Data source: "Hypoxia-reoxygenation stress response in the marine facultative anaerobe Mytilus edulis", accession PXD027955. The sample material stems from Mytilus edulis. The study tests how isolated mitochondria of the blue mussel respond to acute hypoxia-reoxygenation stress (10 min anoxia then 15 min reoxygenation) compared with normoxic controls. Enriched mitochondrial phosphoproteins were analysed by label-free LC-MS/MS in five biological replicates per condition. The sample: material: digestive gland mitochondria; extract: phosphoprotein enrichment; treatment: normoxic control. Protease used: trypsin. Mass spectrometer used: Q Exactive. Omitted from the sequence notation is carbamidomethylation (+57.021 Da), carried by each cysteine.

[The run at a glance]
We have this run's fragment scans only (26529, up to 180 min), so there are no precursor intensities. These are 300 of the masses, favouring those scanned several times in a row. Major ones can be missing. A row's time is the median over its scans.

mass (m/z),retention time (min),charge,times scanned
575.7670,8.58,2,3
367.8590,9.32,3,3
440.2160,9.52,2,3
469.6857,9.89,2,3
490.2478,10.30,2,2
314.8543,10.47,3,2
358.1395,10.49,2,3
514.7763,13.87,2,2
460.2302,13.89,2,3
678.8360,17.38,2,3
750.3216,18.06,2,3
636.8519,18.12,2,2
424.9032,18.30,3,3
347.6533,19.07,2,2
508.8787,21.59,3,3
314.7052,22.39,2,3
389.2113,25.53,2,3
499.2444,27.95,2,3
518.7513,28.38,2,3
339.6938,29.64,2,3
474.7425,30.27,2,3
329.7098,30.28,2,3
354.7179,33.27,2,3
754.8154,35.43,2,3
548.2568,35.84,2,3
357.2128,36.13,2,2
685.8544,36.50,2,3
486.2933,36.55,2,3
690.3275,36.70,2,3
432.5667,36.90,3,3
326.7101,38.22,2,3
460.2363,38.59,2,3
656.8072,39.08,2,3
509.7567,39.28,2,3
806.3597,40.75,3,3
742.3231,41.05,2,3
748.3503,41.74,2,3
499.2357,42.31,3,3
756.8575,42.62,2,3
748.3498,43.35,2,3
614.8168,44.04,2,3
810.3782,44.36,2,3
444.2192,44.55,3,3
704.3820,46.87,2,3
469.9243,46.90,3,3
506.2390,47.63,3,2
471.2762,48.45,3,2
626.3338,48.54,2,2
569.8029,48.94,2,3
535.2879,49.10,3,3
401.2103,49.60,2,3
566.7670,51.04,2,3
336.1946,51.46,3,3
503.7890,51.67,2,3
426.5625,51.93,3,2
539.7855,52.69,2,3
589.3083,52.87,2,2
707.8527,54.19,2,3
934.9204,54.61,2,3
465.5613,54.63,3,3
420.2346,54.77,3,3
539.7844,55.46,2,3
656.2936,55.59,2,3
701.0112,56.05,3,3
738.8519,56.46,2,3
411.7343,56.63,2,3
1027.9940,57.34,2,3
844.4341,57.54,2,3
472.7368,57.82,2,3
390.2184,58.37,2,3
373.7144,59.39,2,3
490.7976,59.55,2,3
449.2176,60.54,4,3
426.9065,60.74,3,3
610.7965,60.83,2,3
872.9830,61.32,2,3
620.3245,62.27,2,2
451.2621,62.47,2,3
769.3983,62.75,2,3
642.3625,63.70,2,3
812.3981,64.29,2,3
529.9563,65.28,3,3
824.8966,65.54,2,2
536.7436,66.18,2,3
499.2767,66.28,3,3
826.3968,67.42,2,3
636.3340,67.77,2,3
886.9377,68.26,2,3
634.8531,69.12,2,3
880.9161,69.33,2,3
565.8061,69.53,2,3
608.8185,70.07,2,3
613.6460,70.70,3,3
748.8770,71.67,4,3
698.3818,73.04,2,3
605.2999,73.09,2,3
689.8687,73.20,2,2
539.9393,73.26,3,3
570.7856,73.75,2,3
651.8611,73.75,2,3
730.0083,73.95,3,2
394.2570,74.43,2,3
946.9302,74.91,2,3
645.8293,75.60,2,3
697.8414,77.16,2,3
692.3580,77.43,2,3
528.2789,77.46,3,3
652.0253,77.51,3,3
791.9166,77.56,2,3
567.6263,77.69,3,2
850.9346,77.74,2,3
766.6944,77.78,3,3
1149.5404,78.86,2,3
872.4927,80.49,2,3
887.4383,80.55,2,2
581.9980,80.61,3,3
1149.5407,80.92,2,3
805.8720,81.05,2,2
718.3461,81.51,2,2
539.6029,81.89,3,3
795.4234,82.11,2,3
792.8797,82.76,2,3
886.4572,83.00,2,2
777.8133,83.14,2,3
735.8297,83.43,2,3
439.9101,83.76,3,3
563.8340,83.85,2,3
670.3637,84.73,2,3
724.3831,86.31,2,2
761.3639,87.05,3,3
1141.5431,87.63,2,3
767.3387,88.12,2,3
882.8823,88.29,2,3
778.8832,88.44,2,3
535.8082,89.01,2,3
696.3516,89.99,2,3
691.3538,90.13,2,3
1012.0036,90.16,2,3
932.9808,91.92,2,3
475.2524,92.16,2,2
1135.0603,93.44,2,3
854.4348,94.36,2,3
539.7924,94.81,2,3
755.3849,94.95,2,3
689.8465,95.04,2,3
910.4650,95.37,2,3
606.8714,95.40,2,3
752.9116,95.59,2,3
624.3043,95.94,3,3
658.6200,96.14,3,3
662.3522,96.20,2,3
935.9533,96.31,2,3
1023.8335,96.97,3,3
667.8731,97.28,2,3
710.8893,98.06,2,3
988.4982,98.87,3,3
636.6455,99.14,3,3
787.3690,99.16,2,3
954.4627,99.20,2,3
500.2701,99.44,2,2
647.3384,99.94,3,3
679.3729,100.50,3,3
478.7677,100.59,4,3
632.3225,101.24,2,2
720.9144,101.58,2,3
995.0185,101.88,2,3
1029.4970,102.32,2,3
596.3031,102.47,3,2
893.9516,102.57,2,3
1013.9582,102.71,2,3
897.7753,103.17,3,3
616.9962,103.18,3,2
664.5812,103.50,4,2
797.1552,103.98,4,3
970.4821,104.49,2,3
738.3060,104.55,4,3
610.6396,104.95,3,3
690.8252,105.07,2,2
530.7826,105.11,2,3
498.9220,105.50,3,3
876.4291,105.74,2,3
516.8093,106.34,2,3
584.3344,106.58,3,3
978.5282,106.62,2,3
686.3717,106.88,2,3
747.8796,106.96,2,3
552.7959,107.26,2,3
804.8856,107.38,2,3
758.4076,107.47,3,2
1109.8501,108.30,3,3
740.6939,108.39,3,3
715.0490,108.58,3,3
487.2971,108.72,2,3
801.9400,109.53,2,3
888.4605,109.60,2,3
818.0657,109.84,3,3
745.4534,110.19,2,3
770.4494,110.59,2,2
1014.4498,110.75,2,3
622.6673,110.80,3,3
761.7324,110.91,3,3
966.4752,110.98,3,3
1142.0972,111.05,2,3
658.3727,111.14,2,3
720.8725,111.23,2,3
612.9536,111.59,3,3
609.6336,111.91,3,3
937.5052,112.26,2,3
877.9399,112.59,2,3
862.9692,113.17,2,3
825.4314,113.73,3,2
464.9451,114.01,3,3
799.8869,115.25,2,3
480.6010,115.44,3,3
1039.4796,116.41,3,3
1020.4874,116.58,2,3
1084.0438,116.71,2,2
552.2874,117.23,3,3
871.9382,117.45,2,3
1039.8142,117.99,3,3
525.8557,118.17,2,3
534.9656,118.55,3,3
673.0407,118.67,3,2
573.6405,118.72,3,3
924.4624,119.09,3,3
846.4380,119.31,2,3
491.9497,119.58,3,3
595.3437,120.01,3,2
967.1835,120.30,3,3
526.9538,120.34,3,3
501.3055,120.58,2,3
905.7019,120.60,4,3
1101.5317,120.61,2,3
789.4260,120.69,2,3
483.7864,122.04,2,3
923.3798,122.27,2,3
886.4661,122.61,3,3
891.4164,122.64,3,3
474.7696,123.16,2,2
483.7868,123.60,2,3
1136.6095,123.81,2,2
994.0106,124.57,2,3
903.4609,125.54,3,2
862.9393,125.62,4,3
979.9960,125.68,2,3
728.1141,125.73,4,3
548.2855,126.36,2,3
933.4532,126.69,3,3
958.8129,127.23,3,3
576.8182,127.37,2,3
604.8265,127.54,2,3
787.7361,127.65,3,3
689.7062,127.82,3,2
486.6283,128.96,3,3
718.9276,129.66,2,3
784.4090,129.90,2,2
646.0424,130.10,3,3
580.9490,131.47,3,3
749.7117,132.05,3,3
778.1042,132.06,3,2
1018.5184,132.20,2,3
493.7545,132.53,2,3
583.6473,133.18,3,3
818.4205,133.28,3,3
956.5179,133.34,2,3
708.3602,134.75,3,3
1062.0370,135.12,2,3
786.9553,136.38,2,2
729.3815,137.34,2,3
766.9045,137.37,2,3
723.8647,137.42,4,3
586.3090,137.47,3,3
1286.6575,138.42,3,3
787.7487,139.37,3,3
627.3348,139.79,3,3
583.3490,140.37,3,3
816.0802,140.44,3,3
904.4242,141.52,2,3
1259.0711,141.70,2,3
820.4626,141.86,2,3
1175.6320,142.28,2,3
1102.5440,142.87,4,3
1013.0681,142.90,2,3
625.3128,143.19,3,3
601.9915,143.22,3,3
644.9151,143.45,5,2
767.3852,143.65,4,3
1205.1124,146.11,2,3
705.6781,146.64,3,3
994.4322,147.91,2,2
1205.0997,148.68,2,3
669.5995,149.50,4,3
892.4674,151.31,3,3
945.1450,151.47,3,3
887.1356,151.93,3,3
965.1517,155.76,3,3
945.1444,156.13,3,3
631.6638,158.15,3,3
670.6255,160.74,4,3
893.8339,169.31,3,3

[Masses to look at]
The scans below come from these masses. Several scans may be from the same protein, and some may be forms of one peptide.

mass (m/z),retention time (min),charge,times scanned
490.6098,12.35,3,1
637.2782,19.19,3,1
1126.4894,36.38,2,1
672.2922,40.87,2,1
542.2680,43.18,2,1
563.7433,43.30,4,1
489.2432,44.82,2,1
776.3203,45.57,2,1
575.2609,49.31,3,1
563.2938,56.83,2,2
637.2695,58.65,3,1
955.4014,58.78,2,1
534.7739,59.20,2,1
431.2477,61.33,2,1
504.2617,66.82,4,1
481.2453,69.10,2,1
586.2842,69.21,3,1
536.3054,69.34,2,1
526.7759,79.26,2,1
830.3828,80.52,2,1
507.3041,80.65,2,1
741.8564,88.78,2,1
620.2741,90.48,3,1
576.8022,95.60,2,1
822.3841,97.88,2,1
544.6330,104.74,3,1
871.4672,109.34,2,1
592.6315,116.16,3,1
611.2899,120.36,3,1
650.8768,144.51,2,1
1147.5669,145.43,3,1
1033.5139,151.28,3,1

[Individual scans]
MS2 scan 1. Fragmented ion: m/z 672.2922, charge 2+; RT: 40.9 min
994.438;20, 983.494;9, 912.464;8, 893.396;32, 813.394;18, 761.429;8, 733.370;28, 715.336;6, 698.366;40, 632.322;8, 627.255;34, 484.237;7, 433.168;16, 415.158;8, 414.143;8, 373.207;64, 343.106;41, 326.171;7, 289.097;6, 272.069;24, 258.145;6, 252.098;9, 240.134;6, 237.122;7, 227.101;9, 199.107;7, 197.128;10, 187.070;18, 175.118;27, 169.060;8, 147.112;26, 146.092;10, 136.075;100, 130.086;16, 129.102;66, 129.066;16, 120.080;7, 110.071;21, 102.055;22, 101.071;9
Ions assigned: 147.112 y1, 632.322 y5, 733.370 y6, 893.396 y7, 994.438 y8, 187.070 b2, 129.102 y1-H2O, 130.086 y1-NH3, 169.060 b2-H2O, 433.168 b4-H2O, 102.055 a1, 136.075 immonium Y
Rank 1: EGYTCTEENIK 0.99
Source protein: Medium-chain acyl-CoA ligase ACSF2, mitochondrial (MEDL_16277, A0A8S3R3R6)
Apparently also in the isolation window: QCAAVDPVEPEK (2+), giving 289.097 b2, 373.207 y3, 698.366 y6, 813.394 y7, 912.464 y8, 983.494 y9

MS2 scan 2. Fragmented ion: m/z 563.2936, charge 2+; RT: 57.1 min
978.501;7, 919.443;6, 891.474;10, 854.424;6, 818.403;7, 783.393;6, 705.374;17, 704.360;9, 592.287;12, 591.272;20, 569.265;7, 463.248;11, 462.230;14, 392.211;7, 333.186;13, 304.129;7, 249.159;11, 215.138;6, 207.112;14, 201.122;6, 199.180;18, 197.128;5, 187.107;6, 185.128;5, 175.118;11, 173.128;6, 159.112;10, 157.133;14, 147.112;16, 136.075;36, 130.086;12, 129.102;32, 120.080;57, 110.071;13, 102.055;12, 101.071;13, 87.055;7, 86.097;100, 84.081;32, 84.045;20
Ions assigned: 147.112 y1, 392.211 y4, 463.248 y5, 592.287 y6, 705.374 y7, 891.474 y9, 978.501 y10, 129.102 y1-H2O, 130.086 y1-NH3, 304.129 b3-H2O, 207.112 a2, 159.112 SV-CO internal, 187.107 SV internal, 84.045 immonium E-H2O, 84.081 immonium K-NH3, 86.097 immonium L/I, 102.055 immonium E, 120.080 immonium F
Rank 1: FSSVLEAGTSK 0.99
Source protein: Medium-chain acyl-CoA ligase ACSF2, mitochondrial (MEDL_16277, A0A8S3R3R6)
Apparently also in the isolation window: ILGQQTQTNLEETGR (3+), giving 175.118 y1, 333.186 y3, 462.230 y4, 591.272 y5, 919.443 y8

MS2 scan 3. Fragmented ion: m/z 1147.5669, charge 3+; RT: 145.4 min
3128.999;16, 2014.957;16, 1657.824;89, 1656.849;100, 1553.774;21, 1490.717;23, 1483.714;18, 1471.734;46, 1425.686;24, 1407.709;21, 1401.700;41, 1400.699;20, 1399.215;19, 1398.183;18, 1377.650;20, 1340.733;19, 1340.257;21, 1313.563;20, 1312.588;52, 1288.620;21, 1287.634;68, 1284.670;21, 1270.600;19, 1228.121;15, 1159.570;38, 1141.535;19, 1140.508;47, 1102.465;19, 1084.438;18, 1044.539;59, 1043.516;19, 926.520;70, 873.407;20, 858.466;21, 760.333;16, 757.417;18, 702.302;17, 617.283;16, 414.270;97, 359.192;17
Ions assigned: 359.192 y3, 757.417 y6, 858.466 y7, 1044.539 y8, 1159.570 y9, 1287.634 y10, 1400.699 y11, 1471.734 y12, 1656.849 y14, 702.302 b6, 1102.465 b10, 1312.588 b12, 1425.686 b13, 1270.600 y10-NH3, 1084.438 b10-H2O, 1401.700 y11 M+1
Rank 1: WSYAHGPSDTPLLGSTIGQALQDWTELRPDK isolated at M+1 0.75; alternatively WSYAHGPSDTPLLGSTIGQ(deam)ALQDWTELRPDK 0.10
Source protein: Medium-chain acyl-CoA ligase ACSF2, mitochondrial (MEDL_16277, A0A8S3R3R6)

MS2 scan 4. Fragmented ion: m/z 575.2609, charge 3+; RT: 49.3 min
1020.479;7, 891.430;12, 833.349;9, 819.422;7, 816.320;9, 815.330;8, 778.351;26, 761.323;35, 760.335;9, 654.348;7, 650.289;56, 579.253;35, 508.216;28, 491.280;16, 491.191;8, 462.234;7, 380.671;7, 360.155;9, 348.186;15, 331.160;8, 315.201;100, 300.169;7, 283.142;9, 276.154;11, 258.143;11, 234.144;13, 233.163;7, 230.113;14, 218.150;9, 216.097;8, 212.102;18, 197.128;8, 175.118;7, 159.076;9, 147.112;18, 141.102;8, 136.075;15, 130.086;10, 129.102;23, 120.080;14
Ions assigned: 147.112 y1, 234.144 y2, 348.186 y3, 508.216 y4, 579.253 y5, 650.289 y6, 778.351 y7, 891.430 y8, 1020.479 y9, 159.076 b2, 230.113 b3, 833.349 b8, 129.102 y1-H2O, 130.086 y1-NH3, 331.160 y3-NH3, 491.191 y4-NH3, 760.335 y7-H2O, 761.323 y7-NH3, 380.671 y7-H2O++, 212.102 b3-H2O, 815.330 b8-H2O, 816.320 b8-NH3, 216.097 NT internal
Rank 1: ASAMNTQELQAACNSK 0.99
Source protein: a variant or close relative of TNFSF10 (MEDL_3071, A0A8S3PV99)

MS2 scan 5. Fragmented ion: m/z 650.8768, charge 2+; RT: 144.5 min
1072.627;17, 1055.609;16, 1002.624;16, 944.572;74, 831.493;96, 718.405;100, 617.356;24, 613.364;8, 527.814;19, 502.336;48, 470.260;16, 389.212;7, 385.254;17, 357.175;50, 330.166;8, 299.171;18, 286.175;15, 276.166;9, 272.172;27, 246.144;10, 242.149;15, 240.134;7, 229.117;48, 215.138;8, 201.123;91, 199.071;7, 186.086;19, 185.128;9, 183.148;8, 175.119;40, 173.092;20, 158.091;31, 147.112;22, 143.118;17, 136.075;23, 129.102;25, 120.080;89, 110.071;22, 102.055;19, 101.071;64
Ions assigned: 175.119 y1, 276.166 y2, 502.336 y4, 617.356 y5, 718.405 y6, 831.493 y7, 944.572 y8, 1072.627 y9, 229.117 b2, 357.175 b3, 470.260 b4, 158.091 y1-NH3, 1055.609 y9-NH3, 527.814 y9-H2O++, 201.123 a2, 215.138 LT internal, 242.149 LQ internal, 330.166 LTD internal, 101.071 immonium Q
Rank 1: DLQLLTDIITR 0.99
Source protein: RNA helicase (MEDL_41986, A0A8S3TFI1)

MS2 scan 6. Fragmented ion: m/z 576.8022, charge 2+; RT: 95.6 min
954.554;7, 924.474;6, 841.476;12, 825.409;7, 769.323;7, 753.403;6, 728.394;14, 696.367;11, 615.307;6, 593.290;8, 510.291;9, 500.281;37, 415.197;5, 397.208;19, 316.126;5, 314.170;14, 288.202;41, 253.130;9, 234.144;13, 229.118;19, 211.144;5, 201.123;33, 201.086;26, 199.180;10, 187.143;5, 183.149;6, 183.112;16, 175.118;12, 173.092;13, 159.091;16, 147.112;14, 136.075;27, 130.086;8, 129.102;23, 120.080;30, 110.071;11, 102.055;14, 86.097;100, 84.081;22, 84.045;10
Ions assigned: 147.112 y1, 234.144 y2, 397.208 y3, 510.291 y4, 696.367 y5, 825.409 y6, 924.474 y7, 229.118 b2, 129.102 y1-H2O, 130.086 y1-NH3, 102.055 a1, 201.123 a2, 316.126 EW internal, 415.197 VEW internal, 84.045 immonium E-H2O, 84.081 immonium K-NH3, 86.097 immonium L/I, 136.075 immonium Y, 159.091 immonium W
Rank 1: EVVEWLYSK 0.99
Source protein: SAM domain-containing protein (MEDL_2307, A0A8S3PUS3)

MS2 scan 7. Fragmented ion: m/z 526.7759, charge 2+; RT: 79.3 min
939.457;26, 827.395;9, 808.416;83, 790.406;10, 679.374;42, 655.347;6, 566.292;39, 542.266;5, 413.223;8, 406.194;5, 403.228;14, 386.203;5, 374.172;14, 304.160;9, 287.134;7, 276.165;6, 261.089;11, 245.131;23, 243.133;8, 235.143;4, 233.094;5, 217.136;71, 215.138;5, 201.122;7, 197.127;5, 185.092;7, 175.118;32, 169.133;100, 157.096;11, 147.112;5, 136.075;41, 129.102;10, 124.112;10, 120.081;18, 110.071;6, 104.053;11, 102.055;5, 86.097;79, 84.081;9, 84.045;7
Ions assigned: 175.118 y1, 304.160 y2, 403.228 y3, 566.292 y4, 679.374 y5, 808.416 y6, 939.457 y7, 245.131 b2, 374.172 b3, 287.134 y2-NH3, 386.203 y3-NH3, 790.406 y6-H2O, 217.136 a2, 215.138 EL-CO internal, 233.094 ME-CO internal, 243.133 EL internal, 261.089 ME internal, 406.194 ELY internal, 84.045 immonium E-H2O, 86.097 immonium L/I, 102.055 immonium E, 104.053 immonium M, 136.075 immonium Y
Rank 1: LMELYVER 0.99
Source protein: TNFSF10 (MEDL_3071, A0A8S3PV99)

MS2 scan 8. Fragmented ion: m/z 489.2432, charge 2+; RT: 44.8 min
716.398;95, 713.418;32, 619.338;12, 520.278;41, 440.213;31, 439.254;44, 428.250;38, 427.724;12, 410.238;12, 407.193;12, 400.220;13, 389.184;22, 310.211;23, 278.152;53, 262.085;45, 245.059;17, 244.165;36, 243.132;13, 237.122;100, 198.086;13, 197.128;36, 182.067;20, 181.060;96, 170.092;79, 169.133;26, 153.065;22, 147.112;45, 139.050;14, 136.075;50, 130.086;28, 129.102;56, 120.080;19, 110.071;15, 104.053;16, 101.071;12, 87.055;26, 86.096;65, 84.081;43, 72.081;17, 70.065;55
Ions assigned: 147.112 y1, 278.152 y2, 407.193 y3, 520.278 y4, 716.398 y6, 262.085 b2, 129.102 y1-H2O, 130.086 y1-NH3, 389.184 y3-H2O, 198.086 b2-CH4SO, 245.059 b2-NH3, 87.055 a1, 310.211 PVL internal, 439.254 PVLE internal, 70.065 immonium P, 72.081 immonium V, 84.081 immonium K-NH3, 86.096 immonium L/I, 104.053 immonium M
Rank 1: NM(ox)PVLEMK 0.99
Source protein: Cytochrome c oxidase subunit 1 (COI, P41774)

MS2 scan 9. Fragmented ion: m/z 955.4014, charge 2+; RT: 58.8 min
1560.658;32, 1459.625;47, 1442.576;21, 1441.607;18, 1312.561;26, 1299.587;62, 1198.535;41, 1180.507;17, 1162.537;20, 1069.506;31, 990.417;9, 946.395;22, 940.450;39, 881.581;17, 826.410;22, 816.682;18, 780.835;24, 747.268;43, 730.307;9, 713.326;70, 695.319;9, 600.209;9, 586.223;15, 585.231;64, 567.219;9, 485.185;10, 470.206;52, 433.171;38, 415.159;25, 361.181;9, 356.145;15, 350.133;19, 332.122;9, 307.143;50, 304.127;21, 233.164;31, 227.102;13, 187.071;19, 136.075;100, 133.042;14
Compared with scan 1, the neutral mass is about 566.22 Da heavier. Shared peaks include that scan's b2. Moved by the same mass: that scan's y1 to 713.326 (y5 here), y5 to 1198.535 (y9 here), y6 to 1299.587 (y10 here), y7 to 1459.625 (y11 here), y8 to 1560.658 (y12 here).
Ions assigned: 307.143 y2, 470.206 y3, 585.231 y4, 713.326 y5, 826.410 y6, 940.450 y7, 1069.506 y8, 1198.535 y9, 1299.587 y10, 1459.625 y11, 730.307 y11++, 1560.658 y12, 780.835 y12++, 187.071 b2, 350.133 b3, 567.219 y4-H2O, 695.319 y5-H2O, 1441.607 y11-H2O, 1442.576 y11-NH3, 332.122 b3-H2O, 433.171 b4-H2O, 946.395 precursor-H2O++, 133.042 immonium C(cam), 136.075 immonium Y
Rank 1: EGYTCTEENIKDYCK 0.99
Source protein: Medium-chain acyl-CoA ligase ACSF2, mitochondrial (MEDL_16277, A0A8S3R3R6)

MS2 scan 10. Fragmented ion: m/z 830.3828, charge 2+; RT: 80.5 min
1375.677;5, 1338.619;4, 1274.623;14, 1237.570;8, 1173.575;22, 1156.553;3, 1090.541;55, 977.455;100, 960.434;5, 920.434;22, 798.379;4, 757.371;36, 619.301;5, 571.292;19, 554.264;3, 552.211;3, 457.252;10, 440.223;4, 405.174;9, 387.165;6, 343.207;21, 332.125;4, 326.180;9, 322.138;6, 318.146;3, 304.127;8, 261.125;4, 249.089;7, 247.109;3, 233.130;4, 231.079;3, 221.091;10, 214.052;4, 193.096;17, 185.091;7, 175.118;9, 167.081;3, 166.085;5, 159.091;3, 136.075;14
Ions assigned: 175.118 y1, 343.207 y3, 457.252 y4, 571.292 y5, 757.371 y6, 920.434 y7, 977.455 y8, 1090.541 y9, 1237.570 y10, 1338.619 y11, 221.091 b2, 322.138 b3, 326.180 y3-NH3, 440.223 y4-NH3, 554.264 y5-NH3, 960.434 y8-NH3, 1173.575 y10-CH4SO, 1274.623 y11-CH4SO, 1375.677 y12-CH4SO, 304.127 b3-H2O, 405.174 b4-H2O, 552.211 b5-H2O, 193.096 a2, 798.379 precursor-CH4SO++, 231.079 TM(ox)-H2O internal, 233.130 M(ox)L-CO internal, 249.089 TM(ox) internal, 261.125 M(ox)L internal, 318.146 M(ox)LG internal, 136.075 immonium Y, 159.091 immonium W
Rank 1: GYTTM(ox)LGYWNNPAR 0.99
Source protein: Medium-chain acyl-CoA ligase ACSF2, mitochondrial (MEDL_16277, A0A8S3R3R6)

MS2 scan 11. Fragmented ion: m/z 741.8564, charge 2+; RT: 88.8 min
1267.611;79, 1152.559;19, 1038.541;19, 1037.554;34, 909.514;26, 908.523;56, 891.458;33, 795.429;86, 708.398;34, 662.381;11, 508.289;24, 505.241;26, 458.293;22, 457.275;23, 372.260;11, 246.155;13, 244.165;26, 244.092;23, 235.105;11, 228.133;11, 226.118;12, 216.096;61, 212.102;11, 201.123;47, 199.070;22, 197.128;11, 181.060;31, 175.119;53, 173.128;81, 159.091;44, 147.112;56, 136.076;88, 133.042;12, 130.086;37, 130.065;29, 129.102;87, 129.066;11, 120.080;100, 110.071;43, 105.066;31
Ions assigned: 175.119 y1, 246.155 y2, 508.289 y4, 708.398 y6, 795.429 y7, 908.523 y8, 1037.554 y9, 1267.611 y11, 216.096 b2, 199.070 b2-NH3, 136.076 immonium Y
Rank 1: SQDDELSSLYVAR 0.99
Source protein: Uncharacterized protein (MEDL_69238, A0A8S3VJZ1)

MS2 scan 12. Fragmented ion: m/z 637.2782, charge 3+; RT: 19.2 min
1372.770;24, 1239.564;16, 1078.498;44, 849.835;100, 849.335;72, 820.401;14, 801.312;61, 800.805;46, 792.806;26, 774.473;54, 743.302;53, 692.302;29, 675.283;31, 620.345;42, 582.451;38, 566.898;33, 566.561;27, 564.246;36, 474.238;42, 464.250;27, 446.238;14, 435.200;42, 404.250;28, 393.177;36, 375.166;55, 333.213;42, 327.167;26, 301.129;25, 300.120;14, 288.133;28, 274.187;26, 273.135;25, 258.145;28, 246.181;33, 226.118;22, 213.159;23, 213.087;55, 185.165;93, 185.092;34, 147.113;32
Ions assigned: 147.113 y1, 435.200 y3, 564.246 y4, 692.302 y5, 820.401 y6, 1078.498 y9, 743.302 y12++, 800.805 y13++, 849.335 y14++, 566.561 y14+++, 213.159 b2, 258.145 y2-NH3, 675.283 y5-NH3, 185.165 a2, 300.120 PDS internal, 566.898 y14+++ M+1, 801.312 y13++ M+1, 849.835 y14++ M+1
Rank 1: LVPDSCCGSNKQECQK 0.99
Source protein: Tetraspanin (MEDL_59649, A0A8S3UZA6)

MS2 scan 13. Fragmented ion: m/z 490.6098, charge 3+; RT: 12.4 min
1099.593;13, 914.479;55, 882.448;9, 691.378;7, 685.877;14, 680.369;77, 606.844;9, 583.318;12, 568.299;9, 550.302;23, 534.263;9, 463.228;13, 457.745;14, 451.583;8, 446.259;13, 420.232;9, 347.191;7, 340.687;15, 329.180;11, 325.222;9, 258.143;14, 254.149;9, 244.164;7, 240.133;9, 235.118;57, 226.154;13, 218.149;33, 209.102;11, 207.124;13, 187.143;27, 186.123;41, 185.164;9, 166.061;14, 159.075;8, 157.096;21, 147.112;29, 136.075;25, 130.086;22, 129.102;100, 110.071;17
Ions assigned: 147.112 y1, 218.149 y2, 347.191 y3, 446.259 y4, 583.318 y5, 680.369 y6, 340.687 y6++, 914.479 y8, 457.745 y8++, 1099.593 y10, 550.302 y10++, 606.844 y11++, 685.877 y13++, 157.096 b2, 258.143 b3, 130.086 y1-NH3, 329.180 y3-H2O, 240.133 b3-H2O, 129.102 a2, 159.075 GT internal, 186.123 GK internal, 207.124 PH-CO internal, 226.154 KP internal, 235.118 PH internal, 420.232 GKPH internal, 463.228 PHVE internal, 534.263 PHVEA internal, 568.299 PHPHV internal, 110.071 immonium H
Rank 1: VGTIGKPHPHVEAK 0.99
Source protein: Medium-chain acyl-CoA ligase ACSF2, mitochondrial (MEDL_16277, A0A8S3R3R6)

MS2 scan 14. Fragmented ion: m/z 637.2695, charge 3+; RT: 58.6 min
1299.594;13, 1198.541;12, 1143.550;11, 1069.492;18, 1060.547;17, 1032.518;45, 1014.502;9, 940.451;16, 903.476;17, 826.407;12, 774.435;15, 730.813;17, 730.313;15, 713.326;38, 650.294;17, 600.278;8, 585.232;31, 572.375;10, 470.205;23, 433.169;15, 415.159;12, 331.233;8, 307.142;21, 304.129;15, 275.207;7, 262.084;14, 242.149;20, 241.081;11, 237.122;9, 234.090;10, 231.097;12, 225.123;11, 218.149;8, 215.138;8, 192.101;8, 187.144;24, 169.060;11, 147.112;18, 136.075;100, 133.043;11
The same neutral mass as scan 9, in a different charge state and at about the same time. Recurring here: that scan's y4, y5, y6, y7, y8, y9, y10 and y11++.
Ions assigned: 147.112 y1, 307.142 y2, 470.205 y3, 585.232 y4, 713.326 y5, 826.407 y6, 940.451 y7, 1069.492 y8, 1198.541 y9, 1299.594 y10, 650.294 y10++, 730.313 y11++, 169.060 b2-H2O, 433.169 b4-H2O, 231.097 TE internal, 234.090 TC-CO internal, 262.084 TC internal, 133.043 immonium C(cam), 136.075 immonium Y, 730.813 y11++ M+1
Rank 1: EGYTCTEENIKDYCK 0.99
Source protein: Medium-chain acyl-CoA ligase ACSF2, mitochondrial (MEDL_16277, A0A8S3R3R6)

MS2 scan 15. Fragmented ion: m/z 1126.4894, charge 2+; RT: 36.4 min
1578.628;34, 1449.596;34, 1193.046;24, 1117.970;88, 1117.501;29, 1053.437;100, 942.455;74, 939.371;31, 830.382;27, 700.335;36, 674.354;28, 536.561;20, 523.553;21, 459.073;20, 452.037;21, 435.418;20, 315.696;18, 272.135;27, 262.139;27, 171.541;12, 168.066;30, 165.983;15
Ions assigned: 262.139 y2, 272.135 b2, 700.335 b6, 942.455 b8
Rank 1: RDENGKEICCADEGQNLDK isolated at M+1 0.60; alternatively RDENGKEICCADEGQN(deam)LDK 0.15; alternatively RDEN(deam)GKEICCADEGQNLDK 0.10; alternatively none of these 0.15
Source protein: a variant or close relative of TNFSF10 (MEDL_3071, A0A8S3PV99)

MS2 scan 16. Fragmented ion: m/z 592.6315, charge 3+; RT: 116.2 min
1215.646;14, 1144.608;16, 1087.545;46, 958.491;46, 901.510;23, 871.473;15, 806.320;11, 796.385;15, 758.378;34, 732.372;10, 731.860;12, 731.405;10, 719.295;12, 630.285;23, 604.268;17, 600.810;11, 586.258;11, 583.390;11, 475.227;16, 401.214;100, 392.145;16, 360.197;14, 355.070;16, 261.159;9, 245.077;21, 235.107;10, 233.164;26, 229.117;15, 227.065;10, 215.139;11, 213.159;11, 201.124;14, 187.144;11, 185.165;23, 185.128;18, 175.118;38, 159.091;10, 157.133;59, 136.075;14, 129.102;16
Ions assigned: 175.118 y1, 401.214 y3, 630.285 y5, 758.378 y6, 871.473 y7, 958.491 y8, 1087.545 y9, 600.810 y10++, 731.860 y12++, 796.385 y13++, 185.128 b2, 157.133 a2, 201.124 SI internal, 227.065 ED-H2O internal, 233.164 FI-CO internal, 245.077 ED internal, 261.159 FI internal, 392.145 EDF internal
Rank 1: ALEDFIESIKNDPER 0.99
Source protein: Exocyst complex component 7 (MEDL_54941, A0A8S3UAF4)

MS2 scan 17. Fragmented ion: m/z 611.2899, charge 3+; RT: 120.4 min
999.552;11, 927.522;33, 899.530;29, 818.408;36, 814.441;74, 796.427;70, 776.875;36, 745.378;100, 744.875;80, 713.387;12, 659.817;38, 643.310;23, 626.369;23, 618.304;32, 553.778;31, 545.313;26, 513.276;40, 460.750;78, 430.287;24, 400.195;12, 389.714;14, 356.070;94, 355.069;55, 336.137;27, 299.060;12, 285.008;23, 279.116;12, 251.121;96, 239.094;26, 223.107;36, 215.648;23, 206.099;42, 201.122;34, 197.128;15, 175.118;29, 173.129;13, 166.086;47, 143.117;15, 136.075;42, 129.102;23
Ions assigned: nothing assigned
Rank 1: unknown

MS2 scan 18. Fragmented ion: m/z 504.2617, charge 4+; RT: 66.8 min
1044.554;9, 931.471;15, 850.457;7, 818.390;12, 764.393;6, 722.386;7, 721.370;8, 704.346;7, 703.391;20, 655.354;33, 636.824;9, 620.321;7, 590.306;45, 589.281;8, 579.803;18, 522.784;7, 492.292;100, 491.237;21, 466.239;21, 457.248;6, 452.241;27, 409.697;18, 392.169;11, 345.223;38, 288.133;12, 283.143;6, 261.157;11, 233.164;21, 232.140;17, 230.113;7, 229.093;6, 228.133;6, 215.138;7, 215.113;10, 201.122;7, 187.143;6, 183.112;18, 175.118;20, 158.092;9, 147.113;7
Ions assigned: 175.118 y1, 232.140 y2, 345.223 y3, 492.292 y4, 655.354 y5, 230.113 b3, 704.346 b7, 818.390 b8, 409.697 b8++, 931.471 b9, 466.239 b9++, 1044.554 b10, 522.784 b10++, 579.803 b11++, 636.824 b12++, 158.092 y1-NH3, 215.113 y2-NH3, 590.306 y10-NH3++, 183.112 LS-H2O internal, 187.143 TL-CO internal, 201.122 LS internal, 215.138 TL internal, 228.133 NI internal, 229.093 NN internal, 233.164 FI-CO internal, 261.157 FI internal
Rank 1: GATLSHHNILNNSYFIGR 0.99
Source protein: Medium-chain acyl-CoA ligase ACSF2, mitochondrial (MEDL_16277, A0A8S3R3R6)

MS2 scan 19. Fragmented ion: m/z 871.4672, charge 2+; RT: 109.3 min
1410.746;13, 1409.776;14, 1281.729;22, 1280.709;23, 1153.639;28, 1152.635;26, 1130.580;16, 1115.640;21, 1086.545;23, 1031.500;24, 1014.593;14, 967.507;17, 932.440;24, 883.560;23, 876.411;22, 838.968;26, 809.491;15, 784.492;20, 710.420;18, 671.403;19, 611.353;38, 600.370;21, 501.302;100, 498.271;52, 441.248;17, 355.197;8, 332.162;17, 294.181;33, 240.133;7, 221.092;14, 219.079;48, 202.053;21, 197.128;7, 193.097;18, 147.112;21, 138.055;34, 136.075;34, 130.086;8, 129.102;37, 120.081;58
Ions assigned: 147.112 y1, 501.302 y5, 600.370 y6, 671.403 y7, 784.492 y8, 883.560 y9, 1014.593 y10, 1115.640 y11, 221.092 b2, 129.102 y1-H2O, 130.086 y1-NH3, 193.097 a2, 355.197 VPTG internal, 120.081 immonium F, 136.075 immonium Y
Rank 1: GYFSTATMVIAVPTGVK 0.99
Source protein: Cytochrome c oxidase subunit 1 (COI, P41774)
Apparently also in the isolation window: AM(ox)IEKDEVVVIGFFK (2+), giving 219.079 b2, 294.181 y2, 332.162 b3, 441.248 y3, 498.271 y4, 611.353 y5, 710.420 y6, 809.491 y7, 932.440 b8, 1031.500 b9, 1130.580 b10

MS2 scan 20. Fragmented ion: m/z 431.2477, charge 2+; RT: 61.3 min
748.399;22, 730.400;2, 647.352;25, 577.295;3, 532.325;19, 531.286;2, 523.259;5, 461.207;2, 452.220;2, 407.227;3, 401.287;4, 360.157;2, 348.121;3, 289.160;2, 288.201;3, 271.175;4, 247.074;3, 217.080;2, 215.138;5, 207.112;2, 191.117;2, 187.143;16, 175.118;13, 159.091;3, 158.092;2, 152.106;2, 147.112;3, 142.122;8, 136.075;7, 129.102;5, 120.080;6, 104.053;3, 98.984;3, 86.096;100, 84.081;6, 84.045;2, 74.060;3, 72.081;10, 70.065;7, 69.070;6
Ions assigned: 175.118 y1, 288.201 y2, 401.287 y3, 532.325 y4, 647.352 y5, 748.399 y6, 215.138 b2, 461.207 b4, 158.092 y1-NH3, 271.175 y2-NH3, 187.143 a2, 217.080 TD internal, 247.074 DM internal, 348.121 TDM internal, 360.157 DMI internal, 74.060 immonium T, 86.096 immonium L/I, 104.053 immonium M
Rank 1: ITDMIIR 0.99
Source protein: Medium-chain acyl-CoA ligase ACSF2, mitochondrial (MEDL_16277, A0A8S3R3R6)

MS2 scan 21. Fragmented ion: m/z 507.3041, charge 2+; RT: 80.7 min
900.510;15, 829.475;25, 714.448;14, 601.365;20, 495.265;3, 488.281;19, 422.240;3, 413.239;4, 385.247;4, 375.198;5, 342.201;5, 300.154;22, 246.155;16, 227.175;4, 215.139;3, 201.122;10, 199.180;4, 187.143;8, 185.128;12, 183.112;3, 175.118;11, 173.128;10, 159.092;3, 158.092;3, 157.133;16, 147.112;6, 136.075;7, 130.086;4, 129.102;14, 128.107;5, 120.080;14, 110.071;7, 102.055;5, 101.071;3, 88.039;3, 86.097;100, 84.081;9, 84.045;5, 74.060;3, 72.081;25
Ions assigned: 175.118 y1, 246.155 y2, 375.198 y3, 488.281 y4, 601.365 y5, 714.448 y6, 829.475 y7, 900.510 y8, 185.128 b2, 300.154 b3, 413.239 b4, 158.092 y1-NH3, 157.133 a2, 199.180 LI-CO internal, 227.175 LI internal, 342.201 DLI internal, 84.045 immonium E-H2O, 86.097 immonium L/I, 88.039 immonium D, 102.055 immonium E
Rank 1: IADLIIEAR 0.99
Source protein: Direct IAP-binding protein with low pI (MEDL_28597, A0A8S3S2K6)

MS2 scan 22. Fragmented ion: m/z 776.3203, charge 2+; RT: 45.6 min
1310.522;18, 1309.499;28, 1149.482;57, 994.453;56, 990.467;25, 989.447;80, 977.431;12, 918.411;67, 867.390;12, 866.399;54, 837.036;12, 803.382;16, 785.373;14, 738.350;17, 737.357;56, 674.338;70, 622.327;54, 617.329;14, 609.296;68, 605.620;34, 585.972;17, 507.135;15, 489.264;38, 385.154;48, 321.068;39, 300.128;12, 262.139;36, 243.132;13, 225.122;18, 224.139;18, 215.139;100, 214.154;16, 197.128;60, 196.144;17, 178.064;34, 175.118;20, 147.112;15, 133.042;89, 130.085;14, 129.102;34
Ions assigned: 147.112 y1, 262.139 y2, 489.264 y4, 617.329 y5, 674.338 y6, 803.382 y7, 918.411 y8, 989.447 y9, 1149.482 y10, 1309.499 y11, 243.132 b2, 129.102 y1-H2O, 130.085 y1-NH3, 785.373 y7-H2O, 225.122 b2-H2O, 385.154 b3-H2O, 215.139 a2, 300.128 GQN internal, 321.068 CC internal, 133.042 immonium C(cam)
Rank 1: EICCADEGQNLDK 0.99
Source protein: TNFSF10 (MEDL_3071, A0A8S3PV99)

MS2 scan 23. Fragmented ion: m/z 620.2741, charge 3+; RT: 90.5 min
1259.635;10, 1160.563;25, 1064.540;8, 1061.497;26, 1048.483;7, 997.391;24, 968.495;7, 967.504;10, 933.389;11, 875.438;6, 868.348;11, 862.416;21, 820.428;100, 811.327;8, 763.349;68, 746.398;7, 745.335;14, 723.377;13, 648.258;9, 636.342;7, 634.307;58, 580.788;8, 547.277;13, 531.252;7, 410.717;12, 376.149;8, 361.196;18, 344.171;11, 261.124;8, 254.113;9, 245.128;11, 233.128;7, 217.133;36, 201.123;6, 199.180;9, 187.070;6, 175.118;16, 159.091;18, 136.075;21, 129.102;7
Ions assigned: 175.118 y1, 361.196 y2, 547.277 y3, 634.307 y4, 763.349 y5, 862.416 y6, 1048.483 y8, 648.258 b6, 811.327 b7, 868.348 b8, 997.391 b9, 344.171 y2-NH3, 745.335 y5-H2O, 933.389 b9-CH4SO, 187.070 GE internal, 136.075 immonium Y, 159.091 immonium W
Rank 1: KEEM(ox)GGYGEVESWWR 0.99
Source protein: Cytochrome c oxidase subunit 1 (COI, P41774)
Apparently also in the isolation window: ILDPYVVGEEHYTVAR (3+), giving 875.438 y7, 1061.497 y9, 1160.563 y10, 1259.635 y11

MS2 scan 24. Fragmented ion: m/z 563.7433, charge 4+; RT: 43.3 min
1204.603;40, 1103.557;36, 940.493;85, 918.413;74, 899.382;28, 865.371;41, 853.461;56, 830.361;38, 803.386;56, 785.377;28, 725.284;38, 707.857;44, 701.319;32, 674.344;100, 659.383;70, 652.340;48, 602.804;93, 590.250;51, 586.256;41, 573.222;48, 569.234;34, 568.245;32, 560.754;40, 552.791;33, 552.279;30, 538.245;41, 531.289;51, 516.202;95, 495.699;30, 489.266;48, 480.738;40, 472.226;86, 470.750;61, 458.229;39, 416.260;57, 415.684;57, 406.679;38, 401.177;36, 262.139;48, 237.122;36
Compared with scan 22, the neutral mass is about 700.32 Da heavier. The peaks in common include scan 22's y2, y4, y6, y7 and y8.
Ions assigned: 262.139 y2, 489.266 y4, 674.344 y6, 803.386 y7, 918.413 y8, 401.177 b3, 516.202 b4, 573.222 b5, 701.319 b6, 830.361 b7, 415.684 b7++, 472.226 b8++, 725.284 b12++, 785.377 y7-H2O, 406.679 b7-H2O++
Rank 1: RDEN(deam)GKEICCADEGQNLDK 0.99
Source protein: a variant or close relative of TNFSF10 (MEDL_3071, A0A8S3PV99)

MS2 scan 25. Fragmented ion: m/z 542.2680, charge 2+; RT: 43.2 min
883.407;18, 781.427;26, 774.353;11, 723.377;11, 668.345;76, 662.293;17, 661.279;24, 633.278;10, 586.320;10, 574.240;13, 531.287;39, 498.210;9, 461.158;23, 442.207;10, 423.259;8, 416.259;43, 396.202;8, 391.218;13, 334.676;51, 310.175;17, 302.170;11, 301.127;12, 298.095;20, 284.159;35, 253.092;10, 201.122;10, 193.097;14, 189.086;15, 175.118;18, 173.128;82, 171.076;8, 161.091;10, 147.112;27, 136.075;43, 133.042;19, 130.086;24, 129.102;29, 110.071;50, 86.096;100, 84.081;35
Ions assigned: 147.112 y1, 310.175 y2, 423.259 y3, 586.320 y4, 723.377 y5, 883.407 y6, 442.207 y6++, 201.122 b2, 498.210 b4, 774.353 b6, 129.102 y1-H2O, 130.086 y1-NH3, 173.128 a2, 298.095 CH internal, 301.127 HY internal, 461.158 CHY internal, 574.240 LCHY internal, 84.081 immonium K-NH3, 86.096 immonium L/I, 110.071 immonium H, 133.042 immonium C(cam), 136.075 immonium Y
Rank 1: SLCHYLYK 0.99
Source protein: TNFSF10 (MEDL_3071, A0A8S3PV99)
Apparently also in the isolation window: TSLIHDGLAR (2+), giving 175.118 y1, 189.086 b2, 302.170 b3, 416.259 y4, 531.287 y5, 668.345 y6, 781.427 y7

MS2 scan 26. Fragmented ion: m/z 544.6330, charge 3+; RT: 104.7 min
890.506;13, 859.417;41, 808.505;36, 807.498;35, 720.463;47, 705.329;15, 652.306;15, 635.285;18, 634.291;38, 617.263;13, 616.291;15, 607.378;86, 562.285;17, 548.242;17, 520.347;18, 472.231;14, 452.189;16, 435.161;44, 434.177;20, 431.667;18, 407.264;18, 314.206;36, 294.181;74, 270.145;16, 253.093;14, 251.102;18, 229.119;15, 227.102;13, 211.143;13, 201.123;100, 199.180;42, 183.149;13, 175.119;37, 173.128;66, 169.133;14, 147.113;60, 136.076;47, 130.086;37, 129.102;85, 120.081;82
Ions assigned: nothing assigned
Rank 1: unassigned

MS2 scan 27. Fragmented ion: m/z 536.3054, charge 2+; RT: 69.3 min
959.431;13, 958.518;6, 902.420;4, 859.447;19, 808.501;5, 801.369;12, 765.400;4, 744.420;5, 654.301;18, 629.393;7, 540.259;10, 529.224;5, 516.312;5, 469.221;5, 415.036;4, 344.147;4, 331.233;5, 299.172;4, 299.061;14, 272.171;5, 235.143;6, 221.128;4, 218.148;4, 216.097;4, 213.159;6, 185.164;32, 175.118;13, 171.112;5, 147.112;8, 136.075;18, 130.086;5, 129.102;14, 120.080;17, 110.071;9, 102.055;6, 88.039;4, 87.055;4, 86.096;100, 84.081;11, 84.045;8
Ions assigned: 147.112 y1, 218.148 y2, 331.233 y3, 516.312 y5, 629.393 y6, 744.420 y7, 859.447 y8, 958.518 y9, 213.159 b2, 129.102 y1-H2O, 130.086 y1-NH3, 185.164 a2, 299.172 LGQ internal, 84.045 immonium Q-NH3, 84.081 immonium K-NH3, 86.096 immonium L/I, 88.039 immonium D
Rank 1: IVDDLGQIAK 0.99
Source protein: Exocyst complex component 7 (MEDL_54941, A0A8S3UAF4)
Apparently also in the isolation window: LGTFNAYMR (2+), giving 171.112 b2, 175.118 y1, 469.221 y3, 540.259 y4, 654.301 y5, 801.369 y6, 902.420 y7, 959.431 y8

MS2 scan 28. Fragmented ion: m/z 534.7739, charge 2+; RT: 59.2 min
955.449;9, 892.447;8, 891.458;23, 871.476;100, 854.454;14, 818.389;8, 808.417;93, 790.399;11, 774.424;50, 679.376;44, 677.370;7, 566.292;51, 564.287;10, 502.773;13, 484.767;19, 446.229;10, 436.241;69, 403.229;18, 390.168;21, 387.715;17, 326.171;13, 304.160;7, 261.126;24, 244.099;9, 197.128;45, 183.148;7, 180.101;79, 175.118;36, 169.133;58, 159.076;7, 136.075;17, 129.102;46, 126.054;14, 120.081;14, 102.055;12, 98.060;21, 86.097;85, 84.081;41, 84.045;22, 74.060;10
Against scan 7, the neutral mass is about 16.00 Da heavier. The peaks in common include that scan's y1, y2, y3, y4, y5 and y6. Moved by the same mass: that scan's b2 to 261.126, b3 to 390.168, y7 to 955.449.
Ions assigned: 175.118 y1, 304.160 y2, 403.229 y3, 566.292 y4, 679.376 y5, 808.417 y6, 955.449 y7, 261.126 b2, 390.168 b3, 790.399 y6-H2O, 891.458 y7-CH4SO, 197.128 b2-CH4SO, 326.171 b3-CH4SO, 502.773 precursor-CH4SO++, 84.045 immonium E-H2O, 86.097 immonium L/I, 102.055 immonium E, 136.075 immonium Y
Rank 1: LM(ox)ELYVER 0.99
Source protein: TNFSF10 (MEDL_3071, A0A8S3PV99)

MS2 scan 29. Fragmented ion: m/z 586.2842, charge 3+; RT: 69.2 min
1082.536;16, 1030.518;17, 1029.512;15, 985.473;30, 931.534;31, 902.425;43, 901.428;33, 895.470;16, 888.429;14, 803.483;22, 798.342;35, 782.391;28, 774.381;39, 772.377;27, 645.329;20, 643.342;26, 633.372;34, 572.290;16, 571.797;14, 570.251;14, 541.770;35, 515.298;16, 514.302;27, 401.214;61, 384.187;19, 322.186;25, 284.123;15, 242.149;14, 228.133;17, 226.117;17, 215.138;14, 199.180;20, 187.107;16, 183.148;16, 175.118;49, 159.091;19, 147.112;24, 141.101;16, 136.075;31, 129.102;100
Ions assigned: 175.118 y1, 774.381 y6, 888.429 y7, 985.473 y8, 1082.536 y9, 541.770 y9++, 228.133 b2
Rank 1: INEFGNPPNEVFHSR 0.90
Source protein: ARHGAP12_27 (MEDL_5908, A0A8S3Q1K5)

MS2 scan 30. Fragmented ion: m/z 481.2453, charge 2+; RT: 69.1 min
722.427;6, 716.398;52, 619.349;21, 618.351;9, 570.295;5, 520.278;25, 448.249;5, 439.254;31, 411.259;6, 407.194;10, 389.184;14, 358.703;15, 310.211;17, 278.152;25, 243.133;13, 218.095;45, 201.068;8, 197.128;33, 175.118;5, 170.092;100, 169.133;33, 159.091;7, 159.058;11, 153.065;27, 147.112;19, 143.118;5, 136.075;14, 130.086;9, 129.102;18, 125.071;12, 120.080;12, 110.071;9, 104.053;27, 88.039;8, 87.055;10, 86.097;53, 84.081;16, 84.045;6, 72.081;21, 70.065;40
Relative to scan 8, the neutral mass is about 16.00 Da lighter. The peaks in common include scan 8's y1, y2, y3, y4 and y6.
Ions assigned: 147.112 y1, 278.152 y2, 407.194 y3, 520.278 y4, 619.349 y5, 716.398 y6, 358.703 y6++, 129.102 y1-H2O, 130.086 y1-NH3, 389.184 y3-H2O, 87.055 a1, 218.095 a2, 169.133 PV-CO internal, 197.128 PV internal, 243.133 LE internal, 310.211 PVL internal, 439.254 PVLE internal, 570.295 PVLEM internal, 70.065 immonium P, 72.081 immonium V, 84.045 immonium E-H2O, 84.081 immonium K-NH3, 86.097 immonium L/I, 104.053 immonium M
Rank 1: NMPVLEMK 0.99
Source protein: Cytochrome c oxidase subunit 1 (COI, P41774)

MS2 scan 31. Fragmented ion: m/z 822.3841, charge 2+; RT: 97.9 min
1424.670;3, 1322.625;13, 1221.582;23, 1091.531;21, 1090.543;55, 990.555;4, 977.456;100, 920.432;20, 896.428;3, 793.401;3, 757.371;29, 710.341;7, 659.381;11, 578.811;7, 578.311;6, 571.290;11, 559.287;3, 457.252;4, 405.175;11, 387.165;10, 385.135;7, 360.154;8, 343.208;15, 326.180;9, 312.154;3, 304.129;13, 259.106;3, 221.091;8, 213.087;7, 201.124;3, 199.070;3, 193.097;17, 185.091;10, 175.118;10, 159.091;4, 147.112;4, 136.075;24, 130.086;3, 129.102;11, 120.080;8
Against scan 10, this peptide measures about 16.00 Da lighter. Shared peaks include scan 10's y1, y3, y4, y5, y6, y7, y8 and y9. Moved by the same mass: scan 10's y10 to 1221.582, y11 to 1322.625.
Ions assigned: 175.118 y1, 343.208 y3, 457.252 y4, 571.290 y5, 757.371 y6, 920.432 y7, 977.456 y8, 1090.543 y9, 1221.582 y10, 1322.625 y11, 221.091 b2, 326.180 y3-NH3, 304.129 b3-H2O, 405.175 b4-H2O, 193.097 a2, 136.075 immonium Y, 159.091 immonium W
Rank 1: GYTTMLGYWNNPAR 0.99
Source protein: Medium-chain acyl-CoA ligase ACSF2, mitochondrial (MEDL_16277, A0A8S3R3R6)

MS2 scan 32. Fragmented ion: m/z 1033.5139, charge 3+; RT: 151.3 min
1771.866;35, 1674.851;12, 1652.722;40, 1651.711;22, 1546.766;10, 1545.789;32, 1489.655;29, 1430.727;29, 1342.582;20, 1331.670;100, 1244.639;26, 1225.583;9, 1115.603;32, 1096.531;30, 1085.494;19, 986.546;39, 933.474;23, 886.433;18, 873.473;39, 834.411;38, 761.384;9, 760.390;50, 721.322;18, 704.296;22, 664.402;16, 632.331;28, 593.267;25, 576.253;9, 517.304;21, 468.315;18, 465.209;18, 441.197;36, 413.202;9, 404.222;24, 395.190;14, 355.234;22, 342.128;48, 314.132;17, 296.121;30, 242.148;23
Ions assigned: 465.209 y4, 593.267 y5, 721.322 y6, 834.411 y7, 933.474 y8, 1096.531 y9, 1225.583 y10, 242.148 b3, 355.234 b4, 468.315 b5, 704.296 y6-NH3, 664.402 b7-NH3
Rank 1: AGIILVNINPMYIANEM(ox)EYVLQQTGCK 0.55; alternatively AGIILVNINPM(ox)YIANEMEYVLQQTGCK 0.35
Source protein: Medium-chain acyl-CoA ligase ACSF2, mitochondrial (MEDL_16277, A0A8S3R3R6)

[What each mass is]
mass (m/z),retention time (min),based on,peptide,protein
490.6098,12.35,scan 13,VGTIGKPHPHVEAK,"Medium-chain acyl-CoA ligase ACSF2, mitochondrial (A0A8S3R3R6)"
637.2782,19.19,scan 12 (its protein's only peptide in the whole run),LVPDSCCGSNKQECQK,Tetraspanin (A0A8S3UZA6) (rests on one peptide)
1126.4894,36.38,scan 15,RDENGKEICCADEGQNLDK isolated at M+1 (uncertain),a variant or close relative of TNFSF10 (A0A8S3PV99)
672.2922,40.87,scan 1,EGYTCTEENIK,"Medium-chain acyl-CoA ligase ACSF2, mitochondrial (A0A8S3R3R6)"
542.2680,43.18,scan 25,SLCHYLYK,TNFSF10 (A0A8S3PV99)
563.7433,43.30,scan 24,RDEN(deam)GKEICCADEGQNLDK,a variant or close relative of TNFSF10 (A0A8S3PV99)
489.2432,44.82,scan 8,NM(ox)PVLEMK,COI
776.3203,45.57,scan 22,EICCADEGQNLDK,TNFSF10 (A0A8S3PV99)
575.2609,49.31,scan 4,ASAMNTQELQAACNSK,a variant or close relative of TNFSF10 (A0A8S3PV99)
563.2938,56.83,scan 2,FSSVLEAGTSK,"Medium-chain acyl-CoA ligase ACSF2, mitochondrial (A0A8S3R3R6)"
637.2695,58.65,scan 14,EGYTCTEENIKDYCK,"Medium-chain acyl-CoA ligase ACSF2, mitochondrial (A0A8S3R3R6)"
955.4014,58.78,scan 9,EGYTCTEENIKDYCK,"Medium-chain acyl-CoA ligase ACSF2, mitochondrial (A0A8S3R3R6)"
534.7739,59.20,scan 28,LM(ox)ELYVER,TNFSF10 (A0A8S3PV99)
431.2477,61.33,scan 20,ITDMIIR,"Medium-chain acyl-CoA ligase ACSF2, mitochondrial (A0A8S3R3R6)"
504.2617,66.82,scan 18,GATLSHHNILNNSYFIGR,"Medium-chain acyl-CoA ligase ACSF2, mitochondrial (A0A8S3R3R6)"
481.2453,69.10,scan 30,NMPVLEMK,COI
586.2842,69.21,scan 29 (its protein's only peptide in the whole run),INEFGNPPNEVFHSR,ARHGAP12_27 (A0A8S3Q1K5) (rests on one peptide)
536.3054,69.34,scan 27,IVDDLGQIAK,Exocyst complex component 7 (A0A8S3UAF4)
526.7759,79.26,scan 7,LMELYVER,TNFSF10 (A0A8S3PV99)
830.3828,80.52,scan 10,GYTTM(ox)LGYWNNPAR,"Medium-chain acyl-CoA ligase ACSF2, mitochondrial (A0A8S3R3R6)"
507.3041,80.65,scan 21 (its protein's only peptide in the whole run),IADLIIEAR,Direct IAP-binding protein with low pI (A0A8S3S2K6) (rests on one peptide)
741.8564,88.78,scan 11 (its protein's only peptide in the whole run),SQDDELSSLYVAR,Uncharacterized protein (A0A8S3VJZ1) (rests on one peptide)
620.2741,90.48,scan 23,KEEM(ox)GGYGEVESWWR,COI
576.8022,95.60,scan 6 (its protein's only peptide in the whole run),EVVEWLYSK,SAM domain-containing protein (A0A8S3PUS3) (rests on one peptide)
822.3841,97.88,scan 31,GYTTMLGYWNNPAR,"Medium-chain acyl-CoA ligase ACSF2, mitochondrial (A0A8S3R3R6)"
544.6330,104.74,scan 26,unknown,-
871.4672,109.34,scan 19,GYFSTATMVIAVPTGVK,COI
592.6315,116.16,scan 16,ALEDFIESIKNDPER,Exocyst complex component 7 (A0A8S3UAF4)
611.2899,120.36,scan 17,unknown,-
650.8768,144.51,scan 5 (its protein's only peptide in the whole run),DLQLLTDIITR,RNA helicase (A0A8S3TFI1) (rests on one peptide)
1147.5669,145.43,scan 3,WSYAHGPSDTPLLGSTIGQALQDWTELRPDK isolated at M+1 (uncertain),"Medium-chain acyl-CoA ligase ACSF2, mitochondrial (A0A8S3R3R6)"
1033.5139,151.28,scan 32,AGIILVNINPMYIANEM(ox)EYVLQQTGCK (site uncertain),"Medium-chain acyl-CoA ligase ACSF2, mitochondrial (A0A8S3R3R6)"

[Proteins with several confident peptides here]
- Scans 1, 2, 3, 9, 10, 13, 14, 18, 20, 31 and 32: 9 peptides of Medium-chain acyl-CoA ligase ACSF2, mitochondrial (MEDL_16277, A0A8S3R3R6). These scans cover residues 708-738, 797-823, 880-890, 922-939, 1077-1090, 1111-1124, 1155-1161 and 1206-1220 of its 1263 residues.
- Scans 4, 7, 15, 22, 24, 25 and 28: 5 peptides of TNFSF10 (MEDL_3071, A0A8S3PV99) or of its close relatives.
- Scans 8, 19, 23 and 30: 3 peptides of Cytochrome c oxidase subunit 1 (COI, P41774). These scans cover residues 7-21, 188-195 and 321-337 of its 551 residues.
- Scans 16 and 27: 2 peptides of Exocyst complex component 7 (MEDL_54941, A0A8S3UAF4). These scans cover residues 158-167 and 411-425 of its 689 residues.